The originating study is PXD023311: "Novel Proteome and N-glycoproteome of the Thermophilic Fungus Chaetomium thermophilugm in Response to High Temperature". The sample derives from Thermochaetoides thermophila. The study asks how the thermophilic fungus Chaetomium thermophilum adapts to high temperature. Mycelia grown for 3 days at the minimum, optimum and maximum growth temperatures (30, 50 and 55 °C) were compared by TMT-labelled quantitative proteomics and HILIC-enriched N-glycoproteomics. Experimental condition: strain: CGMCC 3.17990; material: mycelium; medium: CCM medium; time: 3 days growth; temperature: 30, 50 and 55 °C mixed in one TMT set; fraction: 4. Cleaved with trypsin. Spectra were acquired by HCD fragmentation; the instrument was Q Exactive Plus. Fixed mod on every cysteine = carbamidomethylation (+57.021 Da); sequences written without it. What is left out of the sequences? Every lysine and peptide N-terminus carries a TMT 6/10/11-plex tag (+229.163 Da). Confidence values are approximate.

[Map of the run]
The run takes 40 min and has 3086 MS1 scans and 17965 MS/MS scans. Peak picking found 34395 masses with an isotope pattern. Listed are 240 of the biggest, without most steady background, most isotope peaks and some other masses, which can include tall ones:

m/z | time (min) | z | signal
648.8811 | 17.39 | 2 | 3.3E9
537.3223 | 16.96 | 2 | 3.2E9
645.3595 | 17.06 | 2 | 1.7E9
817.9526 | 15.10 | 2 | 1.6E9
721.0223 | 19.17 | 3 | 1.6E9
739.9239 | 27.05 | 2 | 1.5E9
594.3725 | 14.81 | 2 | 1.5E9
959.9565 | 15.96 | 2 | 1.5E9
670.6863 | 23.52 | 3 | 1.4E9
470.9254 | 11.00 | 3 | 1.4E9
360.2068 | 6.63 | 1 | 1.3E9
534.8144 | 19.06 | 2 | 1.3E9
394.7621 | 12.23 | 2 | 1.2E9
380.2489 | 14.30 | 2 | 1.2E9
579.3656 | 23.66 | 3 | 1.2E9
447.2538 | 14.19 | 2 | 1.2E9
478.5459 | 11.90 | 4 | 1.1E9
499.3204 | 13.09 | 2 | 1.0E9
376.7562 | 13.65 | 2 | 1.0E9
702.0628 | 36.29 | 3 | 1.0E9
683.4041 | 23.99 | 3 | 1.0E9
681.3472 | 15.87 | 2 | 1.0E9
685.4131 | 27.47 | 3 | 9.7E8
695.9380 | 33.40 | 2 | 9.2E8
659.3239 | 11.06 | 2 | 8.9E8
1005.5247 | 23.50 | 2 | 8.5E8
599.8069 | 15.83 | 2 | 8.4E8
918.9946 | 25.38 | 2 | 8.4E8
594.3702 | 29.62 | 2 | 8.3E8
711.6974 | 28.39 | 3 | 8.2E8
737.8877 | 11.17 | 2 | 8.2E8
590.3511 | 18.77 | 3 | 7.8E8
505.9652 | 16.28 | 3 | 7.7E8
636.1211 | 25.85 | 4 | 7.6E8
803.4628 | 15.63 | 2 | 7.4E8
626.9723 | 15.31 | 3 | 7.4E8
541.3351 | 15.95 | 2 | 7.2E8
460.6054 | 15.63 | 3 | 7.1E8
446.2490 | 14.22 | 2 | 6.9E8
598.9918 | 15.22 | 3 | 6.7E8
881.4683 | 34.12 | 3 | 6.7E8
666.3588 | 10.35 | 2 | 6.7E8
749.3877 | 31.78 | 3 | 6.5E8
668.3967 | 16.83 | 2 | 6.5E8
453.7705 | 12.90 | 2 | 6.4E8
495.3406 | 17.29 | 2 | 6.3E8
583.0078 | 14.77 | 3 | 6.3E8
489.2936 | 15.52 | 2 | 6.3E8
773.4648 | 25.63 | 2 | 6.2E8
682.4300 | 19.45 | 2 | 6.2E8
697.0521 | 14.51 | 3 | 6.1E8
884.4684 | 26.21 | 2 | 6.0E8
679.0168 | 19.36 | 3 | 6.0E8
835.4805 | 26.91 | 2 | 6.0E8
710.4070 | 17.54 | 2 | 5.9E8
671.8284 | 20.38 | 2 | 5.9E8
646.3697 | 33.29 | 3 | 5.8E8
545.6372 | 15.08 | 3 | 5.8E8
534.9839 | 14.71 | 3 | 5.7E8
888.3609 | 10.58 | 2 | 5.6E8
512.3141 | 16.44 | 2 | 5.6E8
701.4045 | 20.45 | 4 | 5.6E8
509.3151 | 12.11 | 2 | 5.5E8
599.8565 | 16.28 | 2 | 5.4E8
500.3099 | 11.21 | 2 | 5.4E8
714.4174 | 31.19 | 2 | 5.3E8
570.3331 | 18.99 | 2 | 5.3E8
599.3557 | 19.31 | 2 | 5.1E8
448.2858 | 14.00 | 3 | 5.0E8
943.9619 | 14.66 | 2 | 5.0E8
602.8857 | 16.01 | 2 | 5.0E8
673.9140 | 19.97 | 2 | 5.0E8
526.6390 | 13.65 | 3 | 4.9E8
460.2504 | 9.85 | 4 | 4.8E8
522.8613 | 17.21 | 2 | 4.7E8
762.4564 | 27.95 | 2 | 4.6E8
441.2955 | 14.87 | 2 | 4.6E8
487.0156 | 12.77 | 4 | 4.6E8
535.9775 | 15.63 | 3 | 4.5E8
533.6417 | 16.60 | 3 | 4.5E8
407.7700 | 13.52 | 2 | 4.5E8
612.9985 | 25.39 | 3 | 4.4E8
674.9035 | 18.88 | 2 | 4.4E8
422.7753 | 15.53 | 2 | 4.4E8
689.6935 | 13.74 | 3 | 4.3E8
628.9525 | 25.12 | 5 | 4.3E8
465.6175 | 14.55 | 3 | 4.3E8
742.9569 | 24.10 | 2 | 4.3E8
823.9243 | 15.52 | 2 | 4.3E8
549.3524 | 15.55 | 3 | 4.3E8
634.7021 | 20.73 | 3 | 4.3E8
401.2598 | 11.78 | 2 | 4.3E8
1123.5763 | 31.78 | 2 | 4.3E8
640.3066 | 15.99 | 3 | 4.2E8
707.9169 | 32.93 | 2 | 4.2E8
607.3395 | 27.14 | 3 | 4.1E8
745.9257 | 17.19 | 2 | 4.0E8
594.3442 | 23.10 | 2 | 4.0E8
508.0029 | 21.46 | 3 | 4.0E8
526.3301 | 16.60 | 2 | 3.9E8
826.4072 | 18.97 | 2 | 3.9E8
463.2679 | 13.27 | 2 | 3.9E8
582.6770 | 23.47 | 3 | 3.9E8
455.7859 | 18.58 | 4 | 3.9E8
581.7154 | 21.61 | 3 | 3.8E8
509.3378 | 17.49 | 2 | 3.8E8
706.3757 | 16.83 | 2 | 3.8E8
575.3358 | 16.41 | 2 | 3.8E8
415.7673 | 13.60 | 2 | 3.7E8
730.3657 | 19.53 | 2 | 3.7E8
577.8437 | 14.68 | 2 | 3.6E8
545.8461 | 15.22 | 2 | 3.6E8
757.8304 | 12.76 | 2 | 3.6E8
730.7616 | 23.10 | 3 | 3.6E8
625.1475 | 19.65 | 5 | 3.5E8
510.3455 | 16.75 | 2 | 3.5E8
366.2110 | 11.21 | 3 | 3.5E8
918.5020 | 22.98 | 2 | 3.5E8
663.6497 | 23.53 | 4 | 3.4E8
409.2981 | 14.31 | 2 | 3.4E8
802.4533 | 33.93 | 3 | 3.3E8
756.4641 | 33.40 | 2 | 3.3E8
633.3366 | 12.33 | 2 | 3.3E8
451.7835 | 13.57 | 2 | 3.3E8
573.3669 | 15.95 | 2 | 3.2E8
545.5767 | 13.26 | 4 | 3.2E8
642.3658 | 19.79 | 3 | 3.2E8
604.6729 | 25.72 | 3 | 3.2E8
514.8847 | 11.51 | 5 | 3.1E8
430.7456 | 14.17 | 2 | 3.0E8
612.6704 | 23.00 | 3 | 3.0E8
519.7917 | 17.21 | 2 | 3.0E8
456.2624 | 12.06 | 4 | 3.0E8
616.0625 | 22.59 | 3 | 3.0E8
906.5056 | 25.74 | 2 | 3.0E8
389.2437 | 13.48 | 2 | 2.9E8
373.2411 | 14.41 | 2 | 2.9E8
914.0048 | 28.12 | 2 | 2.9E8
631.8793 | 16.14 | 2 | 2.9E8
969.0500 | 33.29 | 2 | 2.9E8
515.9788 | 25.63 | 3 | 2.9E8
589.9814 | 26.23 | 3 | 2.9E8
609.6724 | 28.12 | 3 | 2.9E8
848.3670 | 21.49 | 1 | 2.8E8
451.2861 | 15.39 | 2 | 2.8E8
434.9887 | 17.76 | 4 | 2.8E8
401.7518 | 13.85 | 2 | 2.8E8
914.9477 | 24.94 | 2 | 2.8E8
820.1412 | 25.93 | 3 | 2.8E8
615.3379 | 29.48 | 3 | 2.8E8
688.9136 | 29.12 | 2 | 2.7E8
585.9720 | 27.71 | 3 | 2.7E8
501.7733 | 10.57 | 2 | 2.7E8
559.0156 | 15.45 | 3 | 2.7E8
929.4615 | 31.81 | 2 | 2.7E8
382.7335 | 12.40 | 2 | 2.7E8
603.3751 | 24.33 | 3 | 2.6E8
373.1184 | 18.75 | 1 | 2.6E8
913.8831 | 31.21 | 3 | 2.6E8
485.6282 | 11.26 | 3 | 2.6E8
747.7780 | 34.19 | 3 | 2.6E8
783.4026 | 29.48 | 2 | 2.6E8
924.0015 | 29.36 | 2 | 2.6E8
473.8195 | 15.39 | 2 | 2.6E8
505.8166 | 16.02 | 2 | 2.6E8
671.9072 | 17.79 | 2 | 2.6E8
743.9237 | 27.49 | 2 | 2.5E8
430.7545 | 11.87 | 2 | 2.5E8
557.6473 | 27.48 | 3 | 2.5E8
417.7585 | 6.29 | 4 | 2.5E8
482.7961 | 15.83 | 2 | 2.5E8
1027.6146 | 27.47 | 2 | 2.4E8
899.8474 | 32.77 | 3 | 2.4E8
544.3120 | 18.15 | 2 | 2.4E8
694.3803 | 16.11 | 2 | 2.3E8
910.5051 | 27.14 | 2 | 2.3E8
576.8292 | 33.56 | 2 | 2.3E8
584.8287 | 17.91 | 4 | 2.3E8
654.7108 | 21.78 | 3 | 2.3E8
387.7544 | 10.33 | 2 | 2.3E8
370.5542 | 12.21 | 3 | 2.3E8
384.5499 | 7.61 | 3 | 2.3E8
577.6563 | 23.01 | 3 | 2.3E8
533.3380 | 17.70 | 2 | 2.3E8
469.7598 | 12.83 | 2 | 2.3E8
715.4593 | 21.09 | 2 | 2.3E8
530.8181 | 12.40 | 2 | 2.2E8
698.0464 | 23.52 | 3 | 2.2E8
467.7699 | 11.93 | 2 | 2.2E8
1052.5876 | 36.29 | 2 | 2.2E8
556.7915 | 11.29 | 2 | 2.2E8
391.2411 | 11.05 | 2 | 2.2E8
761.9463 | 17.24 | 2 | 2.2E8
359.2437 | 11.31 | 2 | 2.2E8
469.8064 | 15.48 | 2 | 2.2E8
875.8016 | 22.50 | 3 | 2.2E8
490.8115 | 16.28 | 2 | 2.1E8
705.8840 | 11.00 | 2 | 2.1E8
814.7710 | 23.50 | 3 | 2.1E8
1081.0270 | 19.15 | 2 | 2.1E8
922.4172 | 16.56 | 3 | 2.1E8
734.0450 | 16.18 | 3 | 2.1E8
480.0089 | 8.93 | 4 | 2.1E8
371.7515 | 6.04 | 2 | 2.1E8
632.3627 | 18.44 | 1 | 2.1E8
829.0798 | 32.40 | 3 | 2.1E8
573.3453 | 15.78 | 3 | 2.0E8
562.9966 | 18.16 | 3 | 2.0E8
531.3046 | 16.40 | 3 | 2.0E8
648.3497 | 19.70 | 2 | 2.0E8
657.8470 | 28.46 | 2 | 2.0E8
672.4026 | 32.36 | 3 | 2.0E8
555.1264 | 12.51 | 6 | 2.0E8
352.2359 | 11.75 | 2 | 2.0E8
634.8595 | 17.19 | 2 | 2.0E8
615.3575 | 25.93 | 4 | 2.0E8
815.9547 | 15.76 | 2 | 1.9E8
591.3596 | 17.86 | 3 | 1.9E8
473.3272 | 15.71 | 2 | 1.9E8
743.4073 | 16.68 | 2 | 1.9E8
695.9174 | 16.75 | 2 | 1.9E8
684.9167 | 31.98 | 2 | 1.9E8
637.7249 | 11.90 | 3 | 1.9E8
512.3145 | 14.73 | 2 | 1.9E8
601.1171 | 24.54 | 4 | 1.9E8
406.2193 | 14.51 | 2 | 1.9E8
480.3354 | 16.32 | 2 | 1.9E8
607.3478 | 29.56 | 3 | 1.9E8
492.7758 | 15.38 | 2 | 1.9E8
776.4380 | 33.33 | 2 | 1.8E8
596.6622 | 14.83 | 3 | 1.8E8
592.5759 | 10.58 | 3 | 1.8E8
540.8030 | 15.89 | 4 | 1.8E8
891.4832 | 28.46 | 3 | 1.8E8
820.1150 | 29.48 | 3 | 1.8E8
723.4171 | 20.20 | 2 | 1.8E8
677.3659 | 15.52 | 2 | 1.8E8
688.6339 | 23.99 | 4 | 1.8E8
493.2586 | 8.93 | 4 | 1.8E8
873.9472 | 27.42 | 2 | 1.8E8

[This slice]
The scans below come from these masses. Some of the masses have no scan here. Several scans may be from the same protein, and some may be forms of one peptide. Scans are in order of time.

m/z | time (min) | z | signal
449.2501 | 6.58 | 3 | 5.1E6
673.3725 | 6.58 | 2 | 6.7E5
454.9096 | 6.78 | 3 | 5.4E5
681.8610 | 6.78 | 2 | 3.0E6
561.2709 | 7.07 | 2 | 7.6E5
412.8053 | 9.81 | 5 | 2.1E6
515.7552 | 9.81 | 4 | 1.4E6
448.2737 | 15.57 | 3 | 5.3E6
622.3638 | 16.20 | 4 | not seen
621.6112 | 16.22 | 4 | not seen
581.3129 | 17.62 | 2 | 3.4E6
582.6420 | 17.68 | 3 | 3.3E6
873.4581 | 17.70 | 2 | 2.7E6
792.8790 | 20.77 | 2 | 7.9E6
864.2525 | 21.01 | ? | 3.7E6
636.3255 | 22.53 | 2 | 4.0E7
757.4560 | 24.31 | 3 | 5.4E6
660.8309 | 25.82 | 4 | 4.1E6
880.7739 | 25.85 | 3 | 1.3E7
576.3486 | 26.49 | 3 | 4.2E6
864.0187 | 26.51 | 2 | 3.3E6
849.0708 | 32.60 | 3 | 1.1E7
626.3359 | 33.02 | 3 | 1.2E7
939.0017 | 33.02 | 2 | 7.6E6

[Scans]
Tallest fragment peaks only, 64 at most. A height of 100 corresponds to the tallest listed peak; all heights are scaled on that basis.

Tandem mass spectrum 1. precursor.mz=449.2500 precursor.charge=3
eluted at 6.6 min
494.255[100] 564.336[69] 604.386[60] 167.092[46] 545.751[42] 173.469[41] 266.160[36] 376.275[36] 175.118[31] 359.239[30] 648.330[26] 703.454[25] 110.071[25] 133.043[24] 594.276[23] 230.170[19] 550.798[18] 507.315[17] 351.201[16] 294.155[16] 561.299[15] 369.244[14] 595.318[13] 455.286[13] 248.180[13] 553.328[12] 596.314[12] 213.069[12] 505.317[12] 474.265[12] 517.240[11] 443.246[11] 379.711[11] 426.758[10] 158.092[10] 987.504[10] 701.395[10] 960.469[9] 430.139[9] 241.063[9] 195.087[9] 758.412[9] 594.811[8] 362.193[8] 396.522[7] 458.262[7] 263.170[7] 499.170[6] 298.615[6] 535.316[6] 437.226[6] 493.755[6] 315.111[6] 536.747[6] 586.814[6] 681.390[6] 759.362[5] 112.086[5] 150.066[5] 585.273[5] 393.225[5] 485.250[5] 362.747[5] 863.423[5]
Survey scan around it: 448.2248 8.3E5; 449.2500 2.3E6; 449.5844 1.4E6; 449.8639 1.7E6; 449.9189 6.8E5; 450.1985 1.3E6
Candidates: {"RPSQSSDLAR": "near certain, 99%"}
Source protein: Putative ras guanyl-nucleotide exchange factor (CTHT_0002130, G0RZ91, Chaetomium thermophilum)
Annotation:
112.086  imm(R-NH3)
158.092  y1-NH3
175.118  y1
230.170  cleaved tag
359.239  y3
393.225  b5^2+
443.246  prec-H2O^3+
474.265  y4
485.250  b7-H2O^2+
494.255  b7^2+
550.798  b8^2+
553.328  b3-NH3
561.299  y5
648.330  y6
681.390  b4-NH3
759.362  y7-NH3
863.423  y8
960.469  y9
987.504  b7

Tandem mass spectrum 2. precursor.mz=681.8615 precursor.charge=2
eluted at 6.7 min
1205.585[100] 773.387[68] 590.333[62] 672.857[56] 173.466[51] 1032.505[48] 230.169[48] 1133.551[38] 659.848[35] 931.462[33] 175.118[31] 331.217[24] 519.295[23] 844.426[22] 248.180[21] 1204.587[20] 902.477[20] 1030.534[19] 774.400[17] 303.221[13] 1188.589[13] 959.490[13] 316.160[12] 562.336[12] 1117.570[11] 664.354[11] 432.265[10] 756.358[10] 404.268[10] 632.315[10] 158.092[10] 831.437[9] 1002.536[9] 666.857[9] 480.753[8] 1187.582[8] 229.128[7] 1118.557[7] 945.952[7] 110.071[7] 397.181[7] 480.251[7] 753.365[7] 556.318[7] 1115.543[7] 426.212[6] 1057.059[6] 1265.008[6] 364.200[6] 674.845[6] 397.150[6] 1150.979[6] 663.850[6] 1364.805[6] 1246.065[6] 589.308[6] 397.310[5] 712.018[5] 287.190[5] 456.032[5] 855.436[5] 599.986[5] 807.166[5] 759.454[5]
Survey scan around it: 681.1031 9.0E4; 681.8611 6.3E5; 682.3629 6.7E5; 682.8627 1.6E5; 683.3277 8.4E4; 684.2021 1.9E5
Candidates: {"TTSAPSGAGASAR": "near certain, 99%"}
Source protein: Bis(5'-adenosyl)-triphosphatase (CTHT_0032930, G0S5H0, Chaetomium thermophilum)
Annotation:
158.092  y1-NH3
175.118  y1
229.128  y2-NH3
230.169  cleaved tag
303.221  a1
316.160  y3-NH3
331.217  b1
404.268  a2
432.265  b2
519.295  b3
562.336  a4
589.308  y7
590.333  b4
672.857  prec-H2O^2+
756.358  y9-NH3
773.387  y9
831.437  b7
844.426  y10
902.477  b8
931.462  y11
959.490  b9
1002.536  a10
1030.534  b10
1032.505  y12
1117.570  b11

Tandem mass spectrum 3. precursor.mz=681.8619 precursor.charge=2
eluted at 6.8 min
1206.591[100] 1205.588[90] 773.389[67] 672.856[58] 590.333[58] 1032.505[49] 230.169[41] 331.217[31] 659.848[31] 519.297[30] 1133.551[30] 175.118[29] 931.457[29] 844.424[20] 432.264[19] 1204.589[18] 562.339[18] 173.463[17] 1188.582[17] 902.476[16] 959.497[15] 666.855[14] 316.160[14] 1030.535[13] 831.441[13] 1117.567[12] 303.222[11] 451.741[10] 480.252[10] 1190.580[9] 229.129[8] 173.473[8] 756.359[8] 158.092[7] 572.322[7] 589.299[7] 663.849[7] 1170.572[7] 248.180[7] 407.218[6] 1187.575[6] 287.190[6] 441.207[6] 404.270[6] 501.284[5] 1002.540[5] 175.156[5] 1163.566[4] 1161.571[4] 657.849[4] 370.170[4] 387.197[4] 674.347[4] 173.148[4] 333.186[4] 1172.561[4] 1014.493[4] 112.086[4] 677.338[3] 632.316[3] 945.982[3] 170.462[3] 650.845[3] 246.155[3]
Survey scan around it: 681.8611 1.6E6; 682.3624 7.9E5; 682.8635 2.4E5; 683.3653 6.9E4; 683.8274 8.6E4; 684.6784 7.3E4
Same precursor as scan 2 and at about the same time. The peaks in common include that scan's b10, b11, y1, y7, y9, y10, y11 and y12.
Candidates: {"TTSAPSGAGASAR": "near certain, 99%"}
Source protein: Bis(5'-adenosyl)-triphosphatase (CTHT_0032930, G0S5H0, Chaetomium thermophilum)
Annotation:
112.086  imm(R-NH3)
158.092  y1-NH3
175.118  y1
229.129  y2-NH3
230.169  cleaved tag
246.155  y2
303.222  a1
316.160  y3-NH3
331.217  b1
333.186  y3
370.170  internal-PSGAG
387.197  y9^2+
404.270  a2
432.264  b2
441.207  internal-PSGAGA
501.284  b3-H2O
519.297  b3
562.339  a4
572.322  b4-H2O
589.299  y7
590.333  b4
672.856  prec-H2O^2+
756.359  y9-NH3
773.389  y9
831.441  b7
844.424  y10
902.476  b8
931.457  y11
959.497  b9
1002.540  a10
1014.493  y12-H2O
1030.535  b10
1032.505  y12
1117.567  b11

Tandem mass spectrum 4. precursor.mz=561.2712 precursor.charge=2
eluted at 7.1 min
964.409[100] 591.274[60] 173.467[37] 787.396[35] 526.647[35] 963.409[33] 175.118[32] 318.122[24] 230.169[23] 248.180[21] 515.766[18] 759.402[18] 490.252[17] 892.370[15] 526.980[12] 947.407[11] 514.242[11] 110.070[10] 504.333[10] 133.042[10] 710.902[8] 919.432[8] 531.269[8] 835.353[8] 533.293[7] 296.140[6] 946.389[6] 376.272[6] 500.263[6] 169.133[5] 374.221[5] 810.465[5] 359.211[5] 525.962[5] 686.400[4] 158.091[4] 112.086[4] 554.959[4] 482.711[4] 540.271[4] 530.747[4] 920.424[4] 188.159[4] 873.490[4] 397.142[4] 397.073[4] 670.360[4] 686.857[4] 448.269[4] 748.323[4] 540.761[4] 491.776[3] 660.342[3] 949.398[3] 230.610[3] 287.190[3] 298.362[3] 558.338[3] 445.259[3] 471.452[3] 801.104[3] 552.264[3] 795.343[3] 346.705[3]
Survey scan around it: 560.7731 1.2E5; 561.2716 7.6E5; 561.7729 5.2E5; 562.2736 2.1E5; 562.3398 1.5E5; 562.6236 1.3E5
Candidates: {"GSGCPVCR": "likely, 75%"}
Source protein: Uncharacterized protein (CTHT_0041250, G0SA74, Chaetomium thermophilum), if the peptide is right
Annotation:
112.086  imm(R-NH3)
133.042  imm(C(cam))
158.091  y1-NH3
175.118  y1
230.169  cleaved tag
287.190  b1
318.122  y2-NH3
374.221  b2
514.242  y4-NH3
531.269  y4
552.264  prec-H2O^2+
591.274  b4
748.323  y6
759.402  a6
787.396  b6
835.353  y7

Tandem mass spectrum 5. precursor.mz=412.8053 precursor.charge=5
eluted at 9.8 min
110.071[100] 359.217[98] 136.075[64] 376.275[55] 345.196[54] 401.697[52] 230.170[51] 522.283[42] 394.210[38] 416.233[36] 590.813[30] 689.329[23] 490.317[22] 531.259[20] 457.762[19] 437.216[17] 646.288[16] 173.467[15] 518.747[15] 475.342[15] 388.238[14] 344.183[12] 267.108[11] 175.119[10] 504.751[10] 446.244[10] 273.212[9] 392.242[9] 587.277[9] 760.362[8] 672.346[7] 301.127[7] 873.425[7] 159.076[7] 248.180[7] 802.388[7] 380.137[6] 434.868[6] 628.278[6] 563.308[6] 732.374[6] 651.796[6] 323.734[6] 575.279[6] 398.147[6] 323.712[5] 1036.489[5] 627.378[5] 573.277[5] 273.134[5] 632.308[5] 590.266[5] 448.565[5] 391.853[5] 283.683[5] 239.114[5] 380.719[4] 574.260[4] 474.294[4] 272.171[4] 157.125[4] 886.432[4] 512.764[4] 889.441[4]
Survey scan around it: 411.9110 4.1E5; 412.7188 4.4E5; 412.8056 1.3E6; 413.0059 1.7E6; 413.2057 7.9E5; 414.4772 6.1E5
Candidates: {"RDADDAYHEMHNK": "very likely, 95%"}
Source protein: Pre-mRNA splicing factor (Srp1)-like protein (CTHT_0045250, G0S9B7, Chaetomium thermophilum)
Annotation:
110.071  imm(H)
136.075  imm(Y)
230.170  cleaved tag
344.183  b4^2+
376.275  y1
380.137  internal-HEM-H2O
391.853  b8^3+
398.147  internal-HEM
401.697  b5^2+
434.868  b9^3+
437.216  b6^2+
490.317  y2
512.764  y6^2+
518.747  b7^2+
587.277  b8^2+
627.378  y3
651.796  b9^2+
802.388  b5
873.425  b6
1036.489  b7

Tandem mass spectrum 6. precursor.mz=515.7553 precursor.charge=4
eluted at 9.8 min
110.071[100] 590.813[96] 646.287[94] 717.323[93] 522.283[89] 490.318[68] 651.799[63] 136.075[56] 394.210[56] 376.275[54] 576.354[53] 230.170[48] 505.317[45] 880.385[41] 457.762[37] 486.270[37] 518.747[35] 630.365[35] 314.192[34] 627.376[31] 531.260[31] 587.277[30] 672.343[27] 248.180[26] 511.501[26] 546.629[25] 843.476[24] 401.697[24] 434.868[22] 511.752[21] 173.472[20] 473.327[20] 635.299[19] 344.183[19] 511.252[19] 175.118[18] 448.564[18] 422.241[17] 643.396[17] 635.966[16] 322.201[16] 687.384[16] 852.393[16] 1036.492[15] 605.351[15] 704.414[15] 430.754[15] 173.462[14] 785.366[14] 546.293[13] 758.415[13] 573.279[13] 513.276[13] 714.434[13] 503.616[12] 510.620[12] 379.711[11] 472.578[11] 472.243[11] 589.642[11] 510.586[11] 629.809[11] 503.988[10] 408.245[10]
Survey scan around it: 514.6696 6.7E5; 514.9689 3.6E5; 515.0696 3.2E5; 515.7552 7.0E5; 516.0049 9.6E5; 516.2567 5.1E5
The same neutral mass as scan 5, at another charge and at about the same time. The peaks in common include that scan's b7, b7^2+, b8^2+, b9^2+, b9^3+, y1, y2 and y3.
Candidates: {"RDADDAYHEMHNK": "near certain, 99%"}
Source protein: Pre-mRNA splicing factor (Srp1)-like protein (CTHT_0045250, G0S9B7, Chaetomium thermophilum)
Annotation:
110.071  imm(H)
136.075  imm(Y)
230.170  cleaved tag
314.192  y3^2+
344.183  b4^2+
376.275  y1
379.711  y4^2+
401.697  b5^2+
434.868  b9^3+
490.318  y2
511.252  prec-H2O^4+
511.501  prec-NH3^4+
511.752  prec-NH3^4+ 13C
518.747  b7^2+
587.277  b8^2+
627.376  y3
629.809  y8^2+
651.799  b9^2+
717.323  b10^2+
758.415  y4
785.366  b5-NH3
1036.492  b7

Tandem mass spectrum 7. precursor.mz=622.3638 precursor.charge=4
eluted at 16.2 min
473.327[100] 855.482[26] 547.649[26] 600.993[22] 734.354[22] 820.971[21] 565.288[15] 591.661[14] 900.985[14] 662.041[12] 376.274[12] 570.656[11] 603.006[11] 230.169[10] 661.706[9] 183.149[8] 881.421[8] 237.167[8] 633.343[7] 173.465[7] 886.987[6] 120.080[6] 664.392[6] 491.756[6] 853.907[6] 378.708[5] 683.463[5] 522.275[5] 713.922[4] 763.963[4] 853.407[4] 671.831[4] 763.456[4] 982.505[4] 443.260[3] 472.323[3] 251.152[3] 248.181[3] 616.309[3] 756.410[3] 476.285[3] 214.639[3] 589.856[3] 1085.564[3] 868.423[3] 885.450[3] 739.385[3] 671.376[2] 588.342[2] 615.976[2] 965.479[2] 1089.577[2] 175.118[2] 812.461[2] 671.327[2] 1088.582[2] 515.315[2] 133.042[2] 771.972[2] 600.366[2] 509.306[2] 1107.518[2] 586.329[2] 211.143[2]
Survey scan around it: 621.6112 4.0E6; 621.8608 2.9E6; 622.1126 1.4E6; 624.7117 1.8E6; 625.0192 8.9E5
Candidates: {"RDSPGKVEVVDCPIPK selected as M+3": "near certain, 99%"}
Source protein: D-xylose 1-dehydrogenase (NADP(+), D-xylono-1,5-lactone-forming) (CTHT_0008410, G0S017, Chaetomium thermophilum)
Annotation:
133.042  imm(C(cam))
183.149  internal-PI-CO
211.143  internal-PI
230.169  cleaved tag
237.167  y2^2+
251.152  b2^2+
376.274  y1
443.260  b8^3+
473.327  y2
476.285  b9^3+
509.306  b10^3+
547.649  b11^3+
600.993  b12^3+
633.343  b13^3+
664.392  b8^2+
683.463  y4
713.922  b9^2+
763.456  b10^2+
763.963  b10^2+ 13C
812.461  b11-NH3^2+
820.971  b11^2+
900.985  b12^2+

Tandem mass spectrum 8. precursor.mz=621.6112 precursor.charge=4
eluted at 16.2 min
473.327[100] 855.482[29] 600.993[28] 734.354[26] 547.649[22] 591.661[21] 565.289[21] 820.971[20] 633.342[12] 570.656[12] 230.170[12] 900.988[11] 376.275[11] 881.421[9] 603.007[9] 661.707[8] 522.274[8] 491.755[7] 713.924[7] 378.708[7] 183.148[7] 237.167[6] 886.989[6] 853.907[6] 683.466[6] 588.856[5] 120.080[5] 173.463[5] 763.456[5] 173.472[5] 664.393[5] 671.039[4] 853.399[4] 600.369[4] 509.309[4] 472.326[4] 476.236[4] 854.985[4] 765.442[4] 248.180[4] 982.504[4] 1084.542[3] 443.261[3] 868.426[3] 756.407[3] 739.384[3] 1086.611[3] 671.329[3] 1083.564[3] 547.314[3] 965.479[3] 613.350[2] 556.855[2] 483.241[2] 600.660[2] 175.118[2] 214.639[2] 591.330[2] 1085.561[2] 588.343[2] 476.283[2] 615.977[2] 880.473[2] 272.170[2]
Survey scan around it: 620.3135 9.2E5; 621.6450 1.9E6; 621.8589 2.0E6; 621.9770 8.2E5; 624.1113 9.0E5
Candidates: {"RDSPGKVEVVDCPIPK": "near certain, 99%"}
Source protein: D-xylose 1-dehydrogenase (NADP(+), D-xylono-1,5-lactone-forming) (CTHT_0008410, G0S017, Chaetomium thermophilum)
Annotation:
230.170  cleaved tag
237.167  y2^2+
376.275  y1
443.261  b8^3+
473.327  y2
476.283  b9^3+
509.309  b10^3+
547.649  b11^3+
600.993  b12^3+
633.342  b13^3+
661.707  y14^3+
664.393  b8^2+
671.039  b14^3+
683.466  y4
713.924  b9^2+
763.456  b10^2+
820.971  b11^2+
900.988  b12^2+

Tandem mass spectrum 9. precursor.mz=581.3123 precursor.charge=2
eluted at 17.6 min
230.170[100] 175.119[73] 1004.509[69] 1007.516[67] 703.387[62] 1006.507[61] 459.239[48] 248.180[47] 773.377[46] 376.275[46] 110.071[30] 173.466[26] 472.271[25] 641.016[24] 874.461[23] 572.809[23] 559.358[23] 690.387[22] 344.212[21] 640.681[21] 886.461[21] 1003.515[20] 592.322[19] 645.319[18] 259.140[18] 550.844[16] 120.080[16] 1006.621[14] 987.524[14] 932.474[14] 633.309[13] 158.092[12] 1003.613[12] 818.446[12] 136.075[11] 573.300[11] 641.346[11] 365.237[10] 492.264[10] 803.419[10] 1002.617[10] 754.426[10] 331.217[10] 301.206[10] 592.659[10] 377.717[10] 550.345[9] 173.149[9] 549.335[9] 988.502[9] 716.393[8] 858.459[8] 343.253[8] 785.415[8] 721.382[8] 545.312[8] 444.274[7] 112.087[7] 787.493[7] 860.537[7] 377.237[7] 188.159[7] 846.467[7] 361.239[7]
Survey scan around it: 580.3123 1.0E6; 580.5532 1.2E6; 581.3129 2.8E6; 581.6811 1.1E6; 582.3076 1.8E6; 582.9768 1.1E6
Candidates: {"NDWQLTR": "very likely, 85%"}
Source protein: Serine/threonine-protein kinase TOR (CTHT_0046380, G0S9M0, Chaetomium thermophilum)
Annotation:
112.087  imm(R-NH3)
158.092  y1-NH3
175.119  y1
230.170  cleaved tag
259.140  y2-NH3
344.212  b1
459.239  b2
645.319  b3
703.387  y5
773.377  b4
886.461  b5

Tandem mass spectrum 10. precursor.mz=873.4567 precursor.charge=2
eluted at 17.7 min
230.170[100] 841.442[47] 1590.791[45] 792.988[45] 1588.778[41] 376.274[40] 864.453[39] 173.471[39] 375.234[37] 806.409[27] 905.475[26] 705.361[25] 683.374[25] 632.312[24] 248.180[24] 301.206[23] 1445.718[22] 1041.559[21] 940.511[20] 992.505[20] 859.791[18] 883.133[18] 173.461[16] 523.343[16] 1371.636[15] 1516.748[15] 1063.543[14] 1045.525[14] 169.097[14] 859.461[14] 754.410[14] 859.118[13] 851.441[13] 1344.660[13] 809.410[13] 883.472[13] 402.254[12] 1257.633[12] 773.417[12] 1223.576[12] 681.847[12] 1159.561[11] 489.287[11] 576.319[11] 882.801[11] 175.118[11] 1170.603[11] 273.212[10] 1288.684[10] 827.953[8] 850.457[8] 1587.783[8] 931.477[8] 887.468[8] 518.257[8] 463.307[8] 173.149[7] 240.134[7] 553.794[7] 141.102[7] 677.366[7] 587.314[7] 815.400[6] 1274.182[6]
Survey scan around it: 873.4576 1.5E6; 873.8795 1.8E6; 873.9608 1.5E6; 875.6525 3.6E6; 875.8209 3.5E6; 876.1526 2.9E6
Candidates: {"ATSSETVSACFK": "near certain, 99%"}
Source protein: Serine/threonine-protein kinase TOR (CTHT_0046380, G0S9M0, Chaetomium thermophilum)
Annotation:
230.170  cleaved tag
273.212  a1
301.206  b1
376.274  y1
402.254  b2
489.287  b3
523.343  y2
576.319  b4
677.366  a5
683.374  y3
705.361  b5
754.410  y4
806.409  b6
841.442  y5
864.453  prec-H2O^2+
887.468  b7-H2O
905.475  b7
940.511  y6
992.505  b8
1041.559  y7
1063.543  b9
1170.603  y8
1223.576  b10
1257.633  y9
1344.660  y10
1445.718  y11

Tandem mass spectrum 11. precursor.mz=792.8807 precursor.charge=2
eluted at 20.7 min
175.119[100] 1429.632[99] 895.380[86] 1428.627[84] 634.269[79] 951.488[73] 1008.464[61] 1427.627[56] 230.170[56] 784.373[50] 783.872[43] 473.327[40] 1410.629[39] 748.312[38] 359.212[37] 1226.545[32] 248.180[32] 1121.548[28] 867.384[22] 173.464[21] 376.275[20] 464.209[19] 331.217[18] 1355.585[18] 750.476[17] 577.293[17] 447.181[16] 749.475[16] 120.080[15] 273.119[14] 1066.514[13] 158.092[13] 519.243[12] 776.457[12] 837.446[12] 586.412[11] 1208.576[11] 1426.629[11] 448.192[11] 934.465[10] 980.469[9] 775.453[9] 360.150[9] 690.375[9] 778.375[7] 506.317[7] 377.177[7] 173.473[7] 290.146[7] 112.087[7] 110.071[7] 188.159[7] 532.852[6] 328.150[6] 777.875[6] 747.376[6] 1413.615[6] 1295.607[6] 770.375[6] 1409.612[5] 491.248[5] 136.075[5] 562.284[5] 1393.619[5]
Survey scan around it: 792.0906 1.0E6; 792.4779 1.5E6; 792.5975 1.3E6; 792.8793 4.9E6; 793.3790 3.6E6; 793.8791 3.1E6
Candidates: {"ECDNFILSSDR": "near certain, 99%"}
Source protein: Modin (CTHT_0021150, G0S8B5, Chaetomium thermophilum)
Annotation:
112.087  imm(R-NH3)
120.080  imm(F)
158.092  y1-NH3
175.119  y1
230.170  cleaved tag
273.119  y2-NH3
290.146  y2
331.217  a1
359.212  b1
360.150  y3-NH3
377.177  y3
447.181  y4-NH3
464.209  y4
491.248  a2
519.243  b2
577.293  y5
634.269  b3
690.375  y6
748.312  b4
783.872  prec-H2O^2+
784.373  prec-NH3^2+
837.446  y7
867.384  a5
895.380  b5
934.465  y8-NH3
951.488  y8
980.469  a6
1008.464  b6
1066.514  y9
1121.548  b7
1208.576  b8
1226.545  y10
1295.607  b9
1393.619  b10-NH3
1410.629  b10

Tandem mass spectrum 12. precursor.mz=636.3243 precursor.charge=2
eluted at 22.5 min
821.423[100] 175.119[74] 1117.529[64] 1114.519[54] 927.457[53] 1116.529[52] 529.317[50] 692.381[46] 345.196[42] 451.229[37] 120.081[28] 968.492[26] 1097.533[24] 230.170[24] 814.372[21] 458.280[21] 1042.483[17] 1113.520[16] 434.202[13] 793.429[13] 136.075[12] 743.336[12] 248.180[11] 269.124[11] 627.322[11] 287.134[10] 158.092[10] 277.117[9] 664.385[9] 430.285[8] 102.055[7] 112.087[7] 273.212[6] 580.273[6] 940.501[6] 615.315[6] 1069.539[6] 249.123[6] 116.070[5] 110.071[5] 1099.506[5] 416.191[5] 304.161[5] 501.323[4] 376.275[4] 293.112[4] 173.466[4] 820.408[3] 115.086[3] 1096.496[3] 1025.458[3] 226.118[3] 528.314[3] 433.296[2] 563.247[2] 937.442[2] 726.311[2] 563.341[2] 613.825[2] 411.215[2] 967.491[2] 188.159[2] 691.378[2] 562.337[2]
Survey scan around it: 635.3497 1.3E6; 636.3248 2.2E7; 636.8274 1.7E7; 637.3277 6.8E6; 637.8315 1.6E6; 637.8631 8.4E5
Candidates: {"DLAYEFER": "near certain, 99%"}
Source protein: Pre-mRNA splicing factor (Srp1)-like protein (CTHT_0045250, G0S9B7, Chaetomium thermophilum)
Annotation:
102.055  imm(E)
112.087  imm(R-NH3)
120.081  imm(F)
136.075  imm(Y)
158.092  y1-NH3
175.119  y1
230.170  cleaved tag
249.123  internal-EF-CO
277.117  internal-EF
287.134  y2-NH3
293.112  internal-YE
304.161  y2
345.196  b1
430.285  a2
434.202  y3-NH3
451.229  y3
458.280  b2
501.323  a3
529.317  b3
563.247  y4-NH3
580.273  y4
627.322  prec-H2O^2+
664.385  a4
692.381  b4
726.311  y5-NH3
743.336  y5
793.429  a5
814.372  y6
821.423  b5
927.457  y7
940.501  a6
968.492  b6
1069.539  a7
1097.533  b7

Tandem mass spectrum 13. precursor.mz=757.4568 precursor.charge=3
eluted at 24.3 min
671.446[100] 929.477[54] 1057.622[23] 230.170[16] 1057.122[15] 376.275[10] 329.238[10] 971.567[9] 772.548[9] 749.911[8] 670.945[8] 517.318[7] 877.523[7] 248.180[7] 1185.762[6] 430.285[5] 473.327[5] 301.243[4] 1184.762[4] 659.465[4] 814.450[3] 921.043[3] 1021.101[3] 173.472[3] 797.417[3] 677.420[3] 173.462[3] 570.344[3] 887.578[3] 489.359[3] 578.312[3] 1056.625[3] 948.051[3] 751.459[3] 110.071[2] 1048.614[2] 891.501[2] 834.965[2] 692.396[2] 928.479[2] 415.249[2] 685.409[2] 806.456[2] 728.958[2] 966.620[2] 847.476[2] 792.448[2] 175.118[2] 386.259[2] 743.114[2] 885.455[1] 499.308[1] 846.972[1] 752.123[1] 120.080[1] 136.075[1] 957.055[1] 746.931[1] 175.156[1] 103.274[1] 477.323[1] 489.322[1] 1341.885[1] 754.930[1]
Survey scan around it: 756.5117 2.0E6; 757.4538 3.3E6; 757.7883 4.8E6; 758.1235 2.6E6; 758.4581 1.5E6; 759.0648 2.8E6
Candidates: {"VTSPAEDPKDLGLLK": "near certain, 99%"}
Source protein: Modin (CTHT_0021150, G0S8B5, Chaetomium thermophilum)
Annotation:
230.170  cleaved tag
301.243  a1
329.238  b1
376.275  y1
430.285  b2
489.322  a3
489.359  y2
499.308  b3-H2O
517.318  b3
570.344  internal-DPK
659.465  y4
671.446  y8^2+
685.409  b5
692.396  b9^2+
728.958  y9^2+
749.911  b10^2+
751.459  prec-H2O^3+
772.548  y5
806.456  b11^2+
814.450  b6
834.965  b12^2+
877.523  y12^2+
887.578  y6
891.501  b13^2+
921.043  y13^2+
929.477  b7
948.051  b14^2+
971.567  y14^2+
1341.885  y8

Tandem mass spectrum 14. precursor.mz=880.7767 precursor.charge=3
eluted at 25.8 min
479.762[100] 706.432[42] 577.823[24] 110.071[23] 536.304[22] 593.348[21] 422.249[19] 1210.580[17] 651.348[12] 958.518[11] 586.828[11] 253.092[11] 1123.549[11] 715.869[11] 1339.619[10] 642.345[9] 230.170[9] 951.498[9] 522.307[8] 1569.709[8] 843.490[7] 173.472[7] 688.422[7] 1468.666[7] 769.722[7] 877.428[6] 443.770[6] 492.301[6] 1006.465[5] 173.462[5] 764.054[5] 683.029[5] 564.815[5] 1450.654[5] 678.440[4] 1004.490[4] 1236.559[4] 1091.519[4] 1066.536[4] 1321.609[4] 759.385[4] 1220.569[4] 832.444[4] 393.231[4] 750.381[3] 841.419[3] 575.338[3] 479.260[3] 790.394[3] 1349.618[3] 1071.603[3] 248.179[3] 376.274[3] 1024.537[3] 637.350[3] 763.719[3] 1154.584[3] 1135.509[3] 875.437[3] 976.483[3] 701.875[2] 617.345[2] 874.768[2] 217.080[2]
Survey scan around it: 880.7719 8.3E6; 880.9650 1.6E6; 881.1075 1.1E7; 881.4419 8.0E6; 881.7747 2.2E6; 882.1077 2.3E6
Candidates: {"YVTIHDLTEESGDKMEVDT": "near certain, 99%"}
Source protein: proteasome endopeptidase complex (CTHT_0054640, G0SBS7, Chaetomium thermophilum)
Annotation:
110.071  imm(H)
217.080  y2-H2O
230.170  cleaved tag
253.092  internal-HD
393.231  b1
422.249  b5^2+
479.260  internal-IHDL
479.762  b6^2+
492.301  b2
536.304  b7^2+
575.338  b3-H2O
577.823  b8-H2O^2+
586.828  b8^2+
593.348  b3
617.345  internal-SGDK
642.345  b9-H2O^2+
651.348  b9^2+
678.440  a4
688.422  b4-H2O
706.432  b4
715.869  b10^2+
750.381  b11-H2O^2+
759.385  b11^2+
843.490  b5
874.768  prec-H2O^3+
951.498  y6
958.518  b6
1066.536  y7
1071.603  b7
1123.549  y8
1210.580  y9
1321.609  y10-H2O
1339.619  y10
1450.654  y11-H2O
1468.666  y11
1569.709  y12

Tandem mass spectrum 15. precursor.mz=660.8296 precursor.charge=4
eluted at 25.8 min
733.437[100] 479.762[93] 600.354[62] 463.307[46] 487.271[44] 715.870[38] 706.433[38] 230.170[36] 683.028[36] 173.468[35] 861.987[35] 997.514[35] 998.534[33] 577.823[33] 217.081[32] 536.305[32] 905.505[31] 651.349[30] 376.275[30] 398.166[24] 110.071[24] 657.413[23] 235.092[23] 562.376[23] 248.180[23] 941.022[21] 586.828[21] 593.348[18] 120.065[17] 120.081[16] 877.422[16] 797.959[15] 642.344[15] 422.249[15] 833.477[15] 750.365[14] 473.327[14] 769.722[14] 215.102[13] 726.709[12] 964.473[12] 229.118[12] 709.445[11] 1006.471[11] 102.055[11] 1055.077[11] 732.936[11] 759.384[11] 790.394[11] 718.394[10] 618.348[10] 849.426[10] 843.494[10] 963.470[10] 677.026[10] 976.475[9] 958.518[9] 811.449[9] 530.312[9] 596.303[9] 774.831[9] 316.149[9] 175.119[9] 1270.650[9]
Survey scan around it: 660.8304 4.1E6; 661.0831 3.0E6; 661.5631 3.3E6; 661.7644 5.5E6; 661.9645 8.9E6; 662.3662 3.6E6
The same neutral mass as scan 14, in a different charge state and at about the same time. The peaks in common include that scan's b5^2+, b6, b6^2+, b7^2+, b8^2+, b9^2+, b10^2+ and b11^2+.
Candidates: {"YVTIHDLTEESGDKMEVDT": "near certain, 99%"}
Source protein: proteasome endopeptidase complex (CTHT_0054640, G0SBS7, Chaetomium thermophilum)
Annotation:
102.055  y1-H2O
110.071  imm(H)
120.065  y1
217.081  y2-H2O
230.170  cleaved tag
235.092  y2
316.149  y3-H2O
422.249  b5^2+
479.762  b6^2+
530.312  internal-GDK
536.305  b7^2+
577.823  b8-H2O^2+
586.828  b8^2+
593.348  b3
618.348  internal-KME
642.344  b9-H2O^2+
651.349  b9^2+
683.028  b14^3+
706.433  b4
715.870  b10^2+
726.709  b15^3+
759.384  b11^2+
769.722  b16^3+
843.494  b5
958.518  b6

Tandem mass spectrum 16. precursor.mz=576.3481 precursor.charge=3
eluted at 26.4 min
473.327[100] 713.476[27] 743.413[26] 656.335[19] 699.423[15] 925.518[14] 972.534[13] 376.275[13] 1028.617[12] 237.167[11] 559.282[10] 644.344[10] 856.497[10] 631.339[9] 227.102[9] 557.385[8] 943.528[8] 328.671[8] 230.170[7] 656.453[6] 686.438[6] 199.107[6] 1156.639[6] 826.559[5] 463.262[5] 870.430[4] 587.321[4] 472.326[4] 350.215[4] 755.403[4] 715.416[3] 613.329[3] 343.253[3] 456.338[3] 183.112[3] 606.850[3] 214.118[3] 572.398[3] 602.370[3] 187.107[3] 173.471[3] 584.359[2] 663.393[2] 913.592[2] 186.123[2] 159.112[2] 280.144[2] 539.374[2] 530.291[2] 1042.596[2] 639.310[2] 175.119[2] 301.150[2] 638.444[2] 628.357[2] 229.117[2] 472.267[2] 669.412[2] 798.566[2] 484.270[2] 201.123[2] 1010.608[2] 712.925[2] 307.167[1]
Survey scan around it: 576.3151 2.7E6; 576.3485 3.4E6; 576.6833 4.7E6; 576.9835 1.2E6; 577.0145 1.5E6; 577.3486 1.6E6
Candidates: {"LLTVGISDPEPK": "near certain, 99%"}
Source protein: Serine/threonine-protein kinase TOR (CTHT_0046380, G0S9M0, Chaetomium thermophilum)
Annotation:
183.112  internal-TV-H2O
199.107  internal-PE-CO
201.123  internal-TV
227.102  internal-PE
230.170  cleaved tag
237.167  y2^2+
343.253  b1
350.215  y4^2+
376.275  y1
456.338  b2
473.327  y2
539.374  b3-H2O
557.385  b3
584.359  y3-H2O
602.370  y3
638.444  b4-H2O
656.453  b4
699.423  y4
713.476  b5
798.566  a6
826.559  b6
913.592  b7
1010.608  b8-H2O
1028.617  b8
Likely also present: NWTIIDVPPGTER, 3+, precursor 576.31. Ions: y1 175.119, b2 530.291, y5 559.282, b3 631.339, y6 656.335, y7 755.403, y8 870.430, b6 972.534

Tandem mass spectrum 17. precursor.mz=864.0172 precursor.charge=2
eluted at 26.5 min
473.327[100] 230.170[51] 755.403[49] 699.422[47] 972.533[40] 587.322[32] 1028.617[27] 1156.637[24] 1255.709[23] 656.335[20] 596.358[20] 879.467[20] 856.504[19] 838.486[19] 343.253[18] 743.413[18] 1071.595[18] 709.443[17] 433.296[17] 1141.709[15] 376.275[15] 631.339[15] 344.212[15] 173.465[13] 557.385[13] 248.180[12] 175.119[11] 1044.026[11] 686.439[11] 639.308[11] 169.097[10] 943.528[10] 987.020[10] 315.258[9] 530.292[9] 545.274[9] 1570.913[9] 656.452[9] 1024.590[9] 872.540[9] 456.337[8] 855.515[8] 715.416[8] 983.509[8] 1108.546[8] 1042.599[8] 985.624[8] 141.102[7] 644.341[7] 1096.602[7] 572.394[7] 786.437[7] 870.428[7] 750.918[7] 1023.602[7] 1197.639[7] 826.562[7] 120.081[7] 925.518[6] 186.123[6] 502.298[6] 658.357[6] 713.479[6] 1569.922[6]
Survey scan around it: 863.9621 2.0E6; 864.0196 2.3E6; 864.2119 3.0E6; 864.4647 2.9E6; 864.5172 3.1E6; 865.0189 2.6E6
The same neutral mass as scan 16, in a different charge state and at about the same time. Shared peaks include scan 16's b3, b4, b5, b6, b8, y1, y2 and y4.
Candidates: {"LLTVGISDPEPK": "near certain, 99%"}
Source protein: Serine/threonine-protein kinase TOR (CTHT_0046380, G0S9M0, Chaetomium thermophilum)
Annotation:
230.170  cleaved tag
315.258  a1
343.253  b1
376.275  y1
456.337  b2
473.327  y2
557.385  b3
656.452  b4
699.422  y4
713.479  b5
826.562  b6
1028.617  b8
1071.595  y8
Likely also present: NWTIIDVPPGTER, 2+, precursor 863.97. Ions: y1 175.119, b2 530.292, b3 631.339, y6 656.335, y7 755.403, y8 870.428, b6 972.533, y9 983.509, y10 1096.602, y11 1197.639

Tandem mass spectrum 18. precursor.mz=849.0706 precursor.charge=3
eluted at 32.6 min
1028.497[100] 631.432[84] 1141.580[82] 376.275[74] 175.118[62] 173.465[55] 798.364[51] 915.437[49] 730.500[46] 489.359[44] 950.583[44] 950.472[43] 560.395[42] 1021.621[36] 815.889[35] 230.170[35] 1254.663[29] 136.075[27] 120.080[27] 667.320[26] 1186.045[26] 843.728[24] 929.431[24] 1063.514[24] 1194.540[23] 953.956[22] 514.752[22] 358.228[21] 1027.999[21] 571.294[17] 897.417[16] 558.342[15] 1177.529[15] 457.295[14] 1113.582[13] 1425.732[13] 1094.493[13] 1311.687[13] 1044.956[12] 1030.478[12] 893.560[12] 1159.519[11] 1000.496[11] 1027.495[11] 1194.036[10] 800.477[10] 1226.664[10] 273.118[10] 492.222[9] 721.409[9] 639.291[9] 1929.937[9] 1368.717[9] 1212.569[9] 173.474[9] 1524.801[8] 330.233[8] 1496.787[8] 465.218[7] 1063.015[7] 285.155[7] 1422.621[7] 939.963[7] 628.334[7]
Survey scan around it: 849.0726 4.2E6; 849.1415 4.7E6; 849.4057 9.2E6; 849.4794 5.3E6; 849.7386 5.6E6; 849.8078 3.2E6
Candidates: {"QVTYNDFDRFDYIFAMDR": "near certain, 99%"}
Source protein: Low molecular weight phosphotyrosine protein phosphatase-like protein (CTHT_0063890, G0SEI7, Chaetomium thermophilum)
Annotation:
120.080  imm(F)
136.075  imm(Y)
175.118  y1
230.170  cleaved tag
273.118  y2-NH3
330.233  a1
358.228  b1
457.295  b2
492.222  y4
558.342  b3
639.291  y5
667.320  y10^2+
721.409  b4
798.364  y12^2+
815.889  b11^2+
897.417  b12^2+
915.437  y7
950.472  b6
953.956  b13^2+
1027.495  b14^2+
1027.999  b14^2+ 13C
1044.956  y16^2+
1063.015  b15^2+
1094.493  y17^2+
1159.519  y9-H2O
1177.529  y9
1186.045  b17^2+
1212.569  b8

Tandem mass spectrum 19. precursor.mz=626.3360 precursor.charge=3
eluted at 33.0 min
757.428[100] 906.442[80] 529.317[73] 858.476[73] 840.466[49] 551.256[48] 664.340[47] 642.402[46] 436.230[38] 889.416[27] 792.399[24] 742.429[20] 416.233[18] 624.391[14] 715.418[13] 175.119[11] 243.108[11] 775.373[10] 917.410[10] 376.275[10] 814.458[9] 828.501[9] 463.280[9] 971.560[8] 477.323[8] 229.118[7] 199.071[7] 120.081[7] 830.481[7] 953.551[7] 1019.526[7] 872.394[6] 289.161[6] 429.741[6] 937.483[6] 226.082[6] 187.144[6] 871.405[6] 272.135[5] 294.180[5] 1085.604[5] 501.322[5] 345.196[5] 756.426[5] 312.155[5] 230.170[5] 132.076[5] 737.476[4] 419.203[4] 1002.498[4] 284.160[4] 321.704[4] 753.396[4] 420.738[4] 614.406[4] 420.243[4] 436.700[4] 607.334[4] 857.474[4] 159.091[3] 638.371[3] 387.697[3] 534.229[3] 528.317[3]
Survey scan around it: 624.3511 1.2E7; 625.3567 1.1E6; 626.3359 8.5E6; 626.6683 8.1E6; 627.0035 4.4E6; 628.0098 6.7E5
Candidates: {"DALLDTINQLDFNR": "near certain, 99%"}
Source protein: Putative cap-binding protein (CTHT_0061970, G0SE05, Chaetomium thermophilum)
Annotation:
120.081  imm(F)
175.119  y1
229.118  internal-LD
230.170  cleaved tag
243.108  internal-NQ
272.135  y2-NH3
289.161  y2
345.196  b1
387.697  y6-H2O^2+
416.233  b2
419.203  y3-NH3
436.230  y3
501.322  a3
529.317  b3
534.229  y4-NH3
551.256  y4
614.406  a4
624.391  b4-H2O
642.402  b4
664.340  y5
757.428  b5
775.373  y6-NH3
792.399  y6
830.481  a6
840.466  b6-H2O
858.476  b6
889.416  y7-NH3
906.442  y7
953.551  b7-H2O
971.560  b7
1002.498  y8-NH3
1019.526  y8
1085.604  b8

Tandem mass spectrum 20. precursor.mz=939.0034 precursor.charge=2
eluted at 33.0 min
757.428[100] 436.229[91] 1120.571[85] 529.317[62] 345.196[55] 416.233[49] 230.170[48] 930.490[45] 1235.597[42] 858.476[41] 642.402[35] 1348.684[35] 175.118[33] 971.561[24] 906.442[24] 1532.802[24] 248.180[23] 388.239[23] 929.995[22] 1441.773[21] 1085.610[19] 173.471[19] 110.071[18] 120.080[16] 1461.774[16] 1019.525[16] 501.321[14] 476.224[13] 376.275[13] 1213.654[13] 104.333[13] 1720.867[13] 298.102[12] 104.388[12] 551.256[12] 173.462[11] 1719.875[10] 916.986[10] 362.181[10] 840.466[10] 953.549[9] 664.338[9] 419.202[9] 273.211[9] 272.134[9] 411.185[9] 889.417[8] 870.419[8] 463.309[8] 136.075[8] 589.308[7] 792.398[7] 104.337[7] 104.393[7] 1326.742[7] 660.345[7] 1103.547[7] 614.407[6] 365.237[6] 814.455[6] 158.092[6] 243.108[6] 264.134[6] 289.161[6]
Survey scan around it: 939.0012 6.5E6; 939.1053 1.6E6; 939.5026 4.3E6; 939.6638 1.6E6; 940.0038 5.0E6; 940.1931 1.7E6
The same neutral mass as scan 19, in a different charge state and at about the same time. Shared peaks include scan 19's y1, y2, y3, y4, y5, y6, y7 and y8.
Candidates: {"DALLDTINQLDFNR": "near certain, 99%"}
Source protein: Putative cap-binding protein (CTHT_0061970, G0SE05, Chaetomium thermophilum)
Annotation:
120.080  imm(F)
158.092  y1-NH3
175.118  y1
230.170  cleaved tag
243.108  internal-NQ
272.134  y2-NH3
289.161  y2
345.196  b1
388.239  a2
416.233  b2
419.202  y3-NH3
436.229  y3
501.321  a3
529.317  b3
551.256  y4
614.407  a4
642.402  b4
664.338  y5
757.428  b5
792.398  y6
840.466  b6-H2O
858.476  b6
889.417  y7-NH3
906.442  y7
929.995  prec-H2O^2+
930.490  prec-NH3^2+
953.549  b7-H2O
971.561  b7
1019.525  y8
1085.610  b8
1103.547  y9-NH3
1120.571  y9
1213.654  b9
1235.597  y10
1326.742  b10
1348.684  y11
1441.773  b11
1461.774  y12
1532.802  y13

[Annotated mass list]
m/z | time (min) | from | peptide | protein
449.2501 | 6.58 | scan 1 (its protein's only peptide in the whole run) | RPSQSSDLAR | Putative ras guanyl-nucleotide exchange factor (G0RZ91) (rests on one peptide)
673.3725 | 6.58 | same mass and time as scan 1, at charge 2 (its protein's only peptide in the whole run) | RPSQSSDLAR | Putative ras guanyl-nucleotide exchange factor (G0RZ91) (rests on one peptide)
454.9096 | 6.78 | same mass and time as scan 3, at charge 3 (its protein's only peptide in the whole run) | TTSAPSGAGASAR | Bis(5'-adenosyl)-triphosphatase (G0S5H0) (rests on one peptide)
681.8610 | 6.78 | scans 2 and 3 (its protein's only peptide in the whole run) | TTSAPSGAGASAR | Bis(5'-adenosyl)-triphosphatase (G0S5H0) (rests on one peptide)
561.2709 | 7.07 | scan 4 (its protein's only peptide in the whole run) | GSGCPVCR (uncertain) | Uncharacterized protein (G0SA74), if the peptide is right (rests on one peptide)
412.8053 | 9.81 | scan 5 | RDADDAYHEMHNK | Pre-mRNA splicing factor (Srp1)-like protein (G0S9B7)
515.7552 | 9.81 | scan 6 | RDADDAYHEMHNK | Pre-mRNA splicing factor (Srp1)-like protein (G0S9B7)
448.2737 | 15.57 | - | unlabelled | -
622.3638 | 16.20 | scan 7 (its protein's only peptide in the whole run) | RDSPGKVEVVDCPIPK selected as M+3 | D-xylose 1-dehydrogenase (NADP(+), D-xylono-1,5-lactone-forming) (G0S017) (rests on one peptide)
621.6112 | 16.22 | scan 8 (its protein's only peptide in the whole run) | RDSPGKVEVVDCPIPK | D-xylose 1-dehydrogenase (NADP(+), D-xylono-1,5-lactone-forming) (G0S017) (rests on one peptide)
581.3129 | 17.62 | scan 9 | NDWQLTR | Serine/threonine-protein kinase TOR (G0S9M0)
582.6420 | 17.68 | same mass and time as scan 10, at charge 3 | ATSSETVSACFK | Serine/threonine-protein kinase TOR (G0S9M0)
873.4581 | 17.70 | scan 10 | ATSSETVSACFK | Serine/threonine-protein kinase TOR (G0S9M0)
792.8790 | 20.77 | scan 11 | ECDNFILSSDR | Modin (G0S8B5)
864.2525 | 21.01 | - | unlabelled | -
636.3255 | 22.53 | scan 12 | DLAYEFER | Pre-mRNA splicing factor (Srp1)-like protein (G0S9B7)
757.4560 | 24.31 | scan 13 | VTSPAEDPKDLGLLK | Modin (G0S8B5)
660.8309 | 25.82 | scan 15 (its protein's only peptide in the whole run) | YVTIHDLTEESGDKMEVDT | proteasome endopeptidase complex (G0SBS7) (rests on one peptide)
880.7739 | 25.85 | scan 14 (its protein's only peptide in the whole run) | YVTIHDLTEESGDKMEVDT | proteasome endopeptidase complex (G0SBS7) (rests on one peptide)
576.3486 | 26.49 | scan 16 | LLTVGISDPEPK | Serine/threonine-protein kinase TOR (G0S9M0)
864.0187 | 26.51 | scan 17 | LLTVGISDPEPK | Serine/threonine-protein kinase TOR (G0S9M0)
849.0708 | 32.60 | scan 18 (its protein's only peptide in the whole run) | QVTYNDFDRFDYIFAMDR | Low molecular weight phosphotyrosine protein phosphatase-like protein (G0SEI7) (rests on one peptide)
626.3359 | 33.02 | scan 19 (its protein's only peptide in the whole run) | DALLDTINQLDFNR | Putative cap-binding protein (G0SE05) (rests on one peptide)
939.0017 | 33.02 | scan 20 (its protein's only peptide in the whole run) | DALLDTINQLDFNR | Putative cap-binding protein (G0SE05) (rests on one peptide)

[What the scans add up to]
- Scans 5, 6 and 12: 2 peptides of Pre-mRNA splicing factor (Srp1)-like protein (CTHT_0045250, G0S9B7, Chaetomium thermophilum). These scans cover residues 21-28 and 57-69 of its 214 residues.
- Scans 9, 10, 16 and 17: 3 peptides of Serine/threonine-protein kinase TOR (CTHT_0046380, G0S9M0, Chaetomium thermophilum). These scans cover residues 201-212, 548-559 and 1685-1691 of its 2440 residues.
- Scans 11 and 13: 2 peptides of Modin (CTHT_0021150, G0S8B5, Chaetomium thermophilum). These scans cover residues 348-362 and 607-617 of its 824 residues.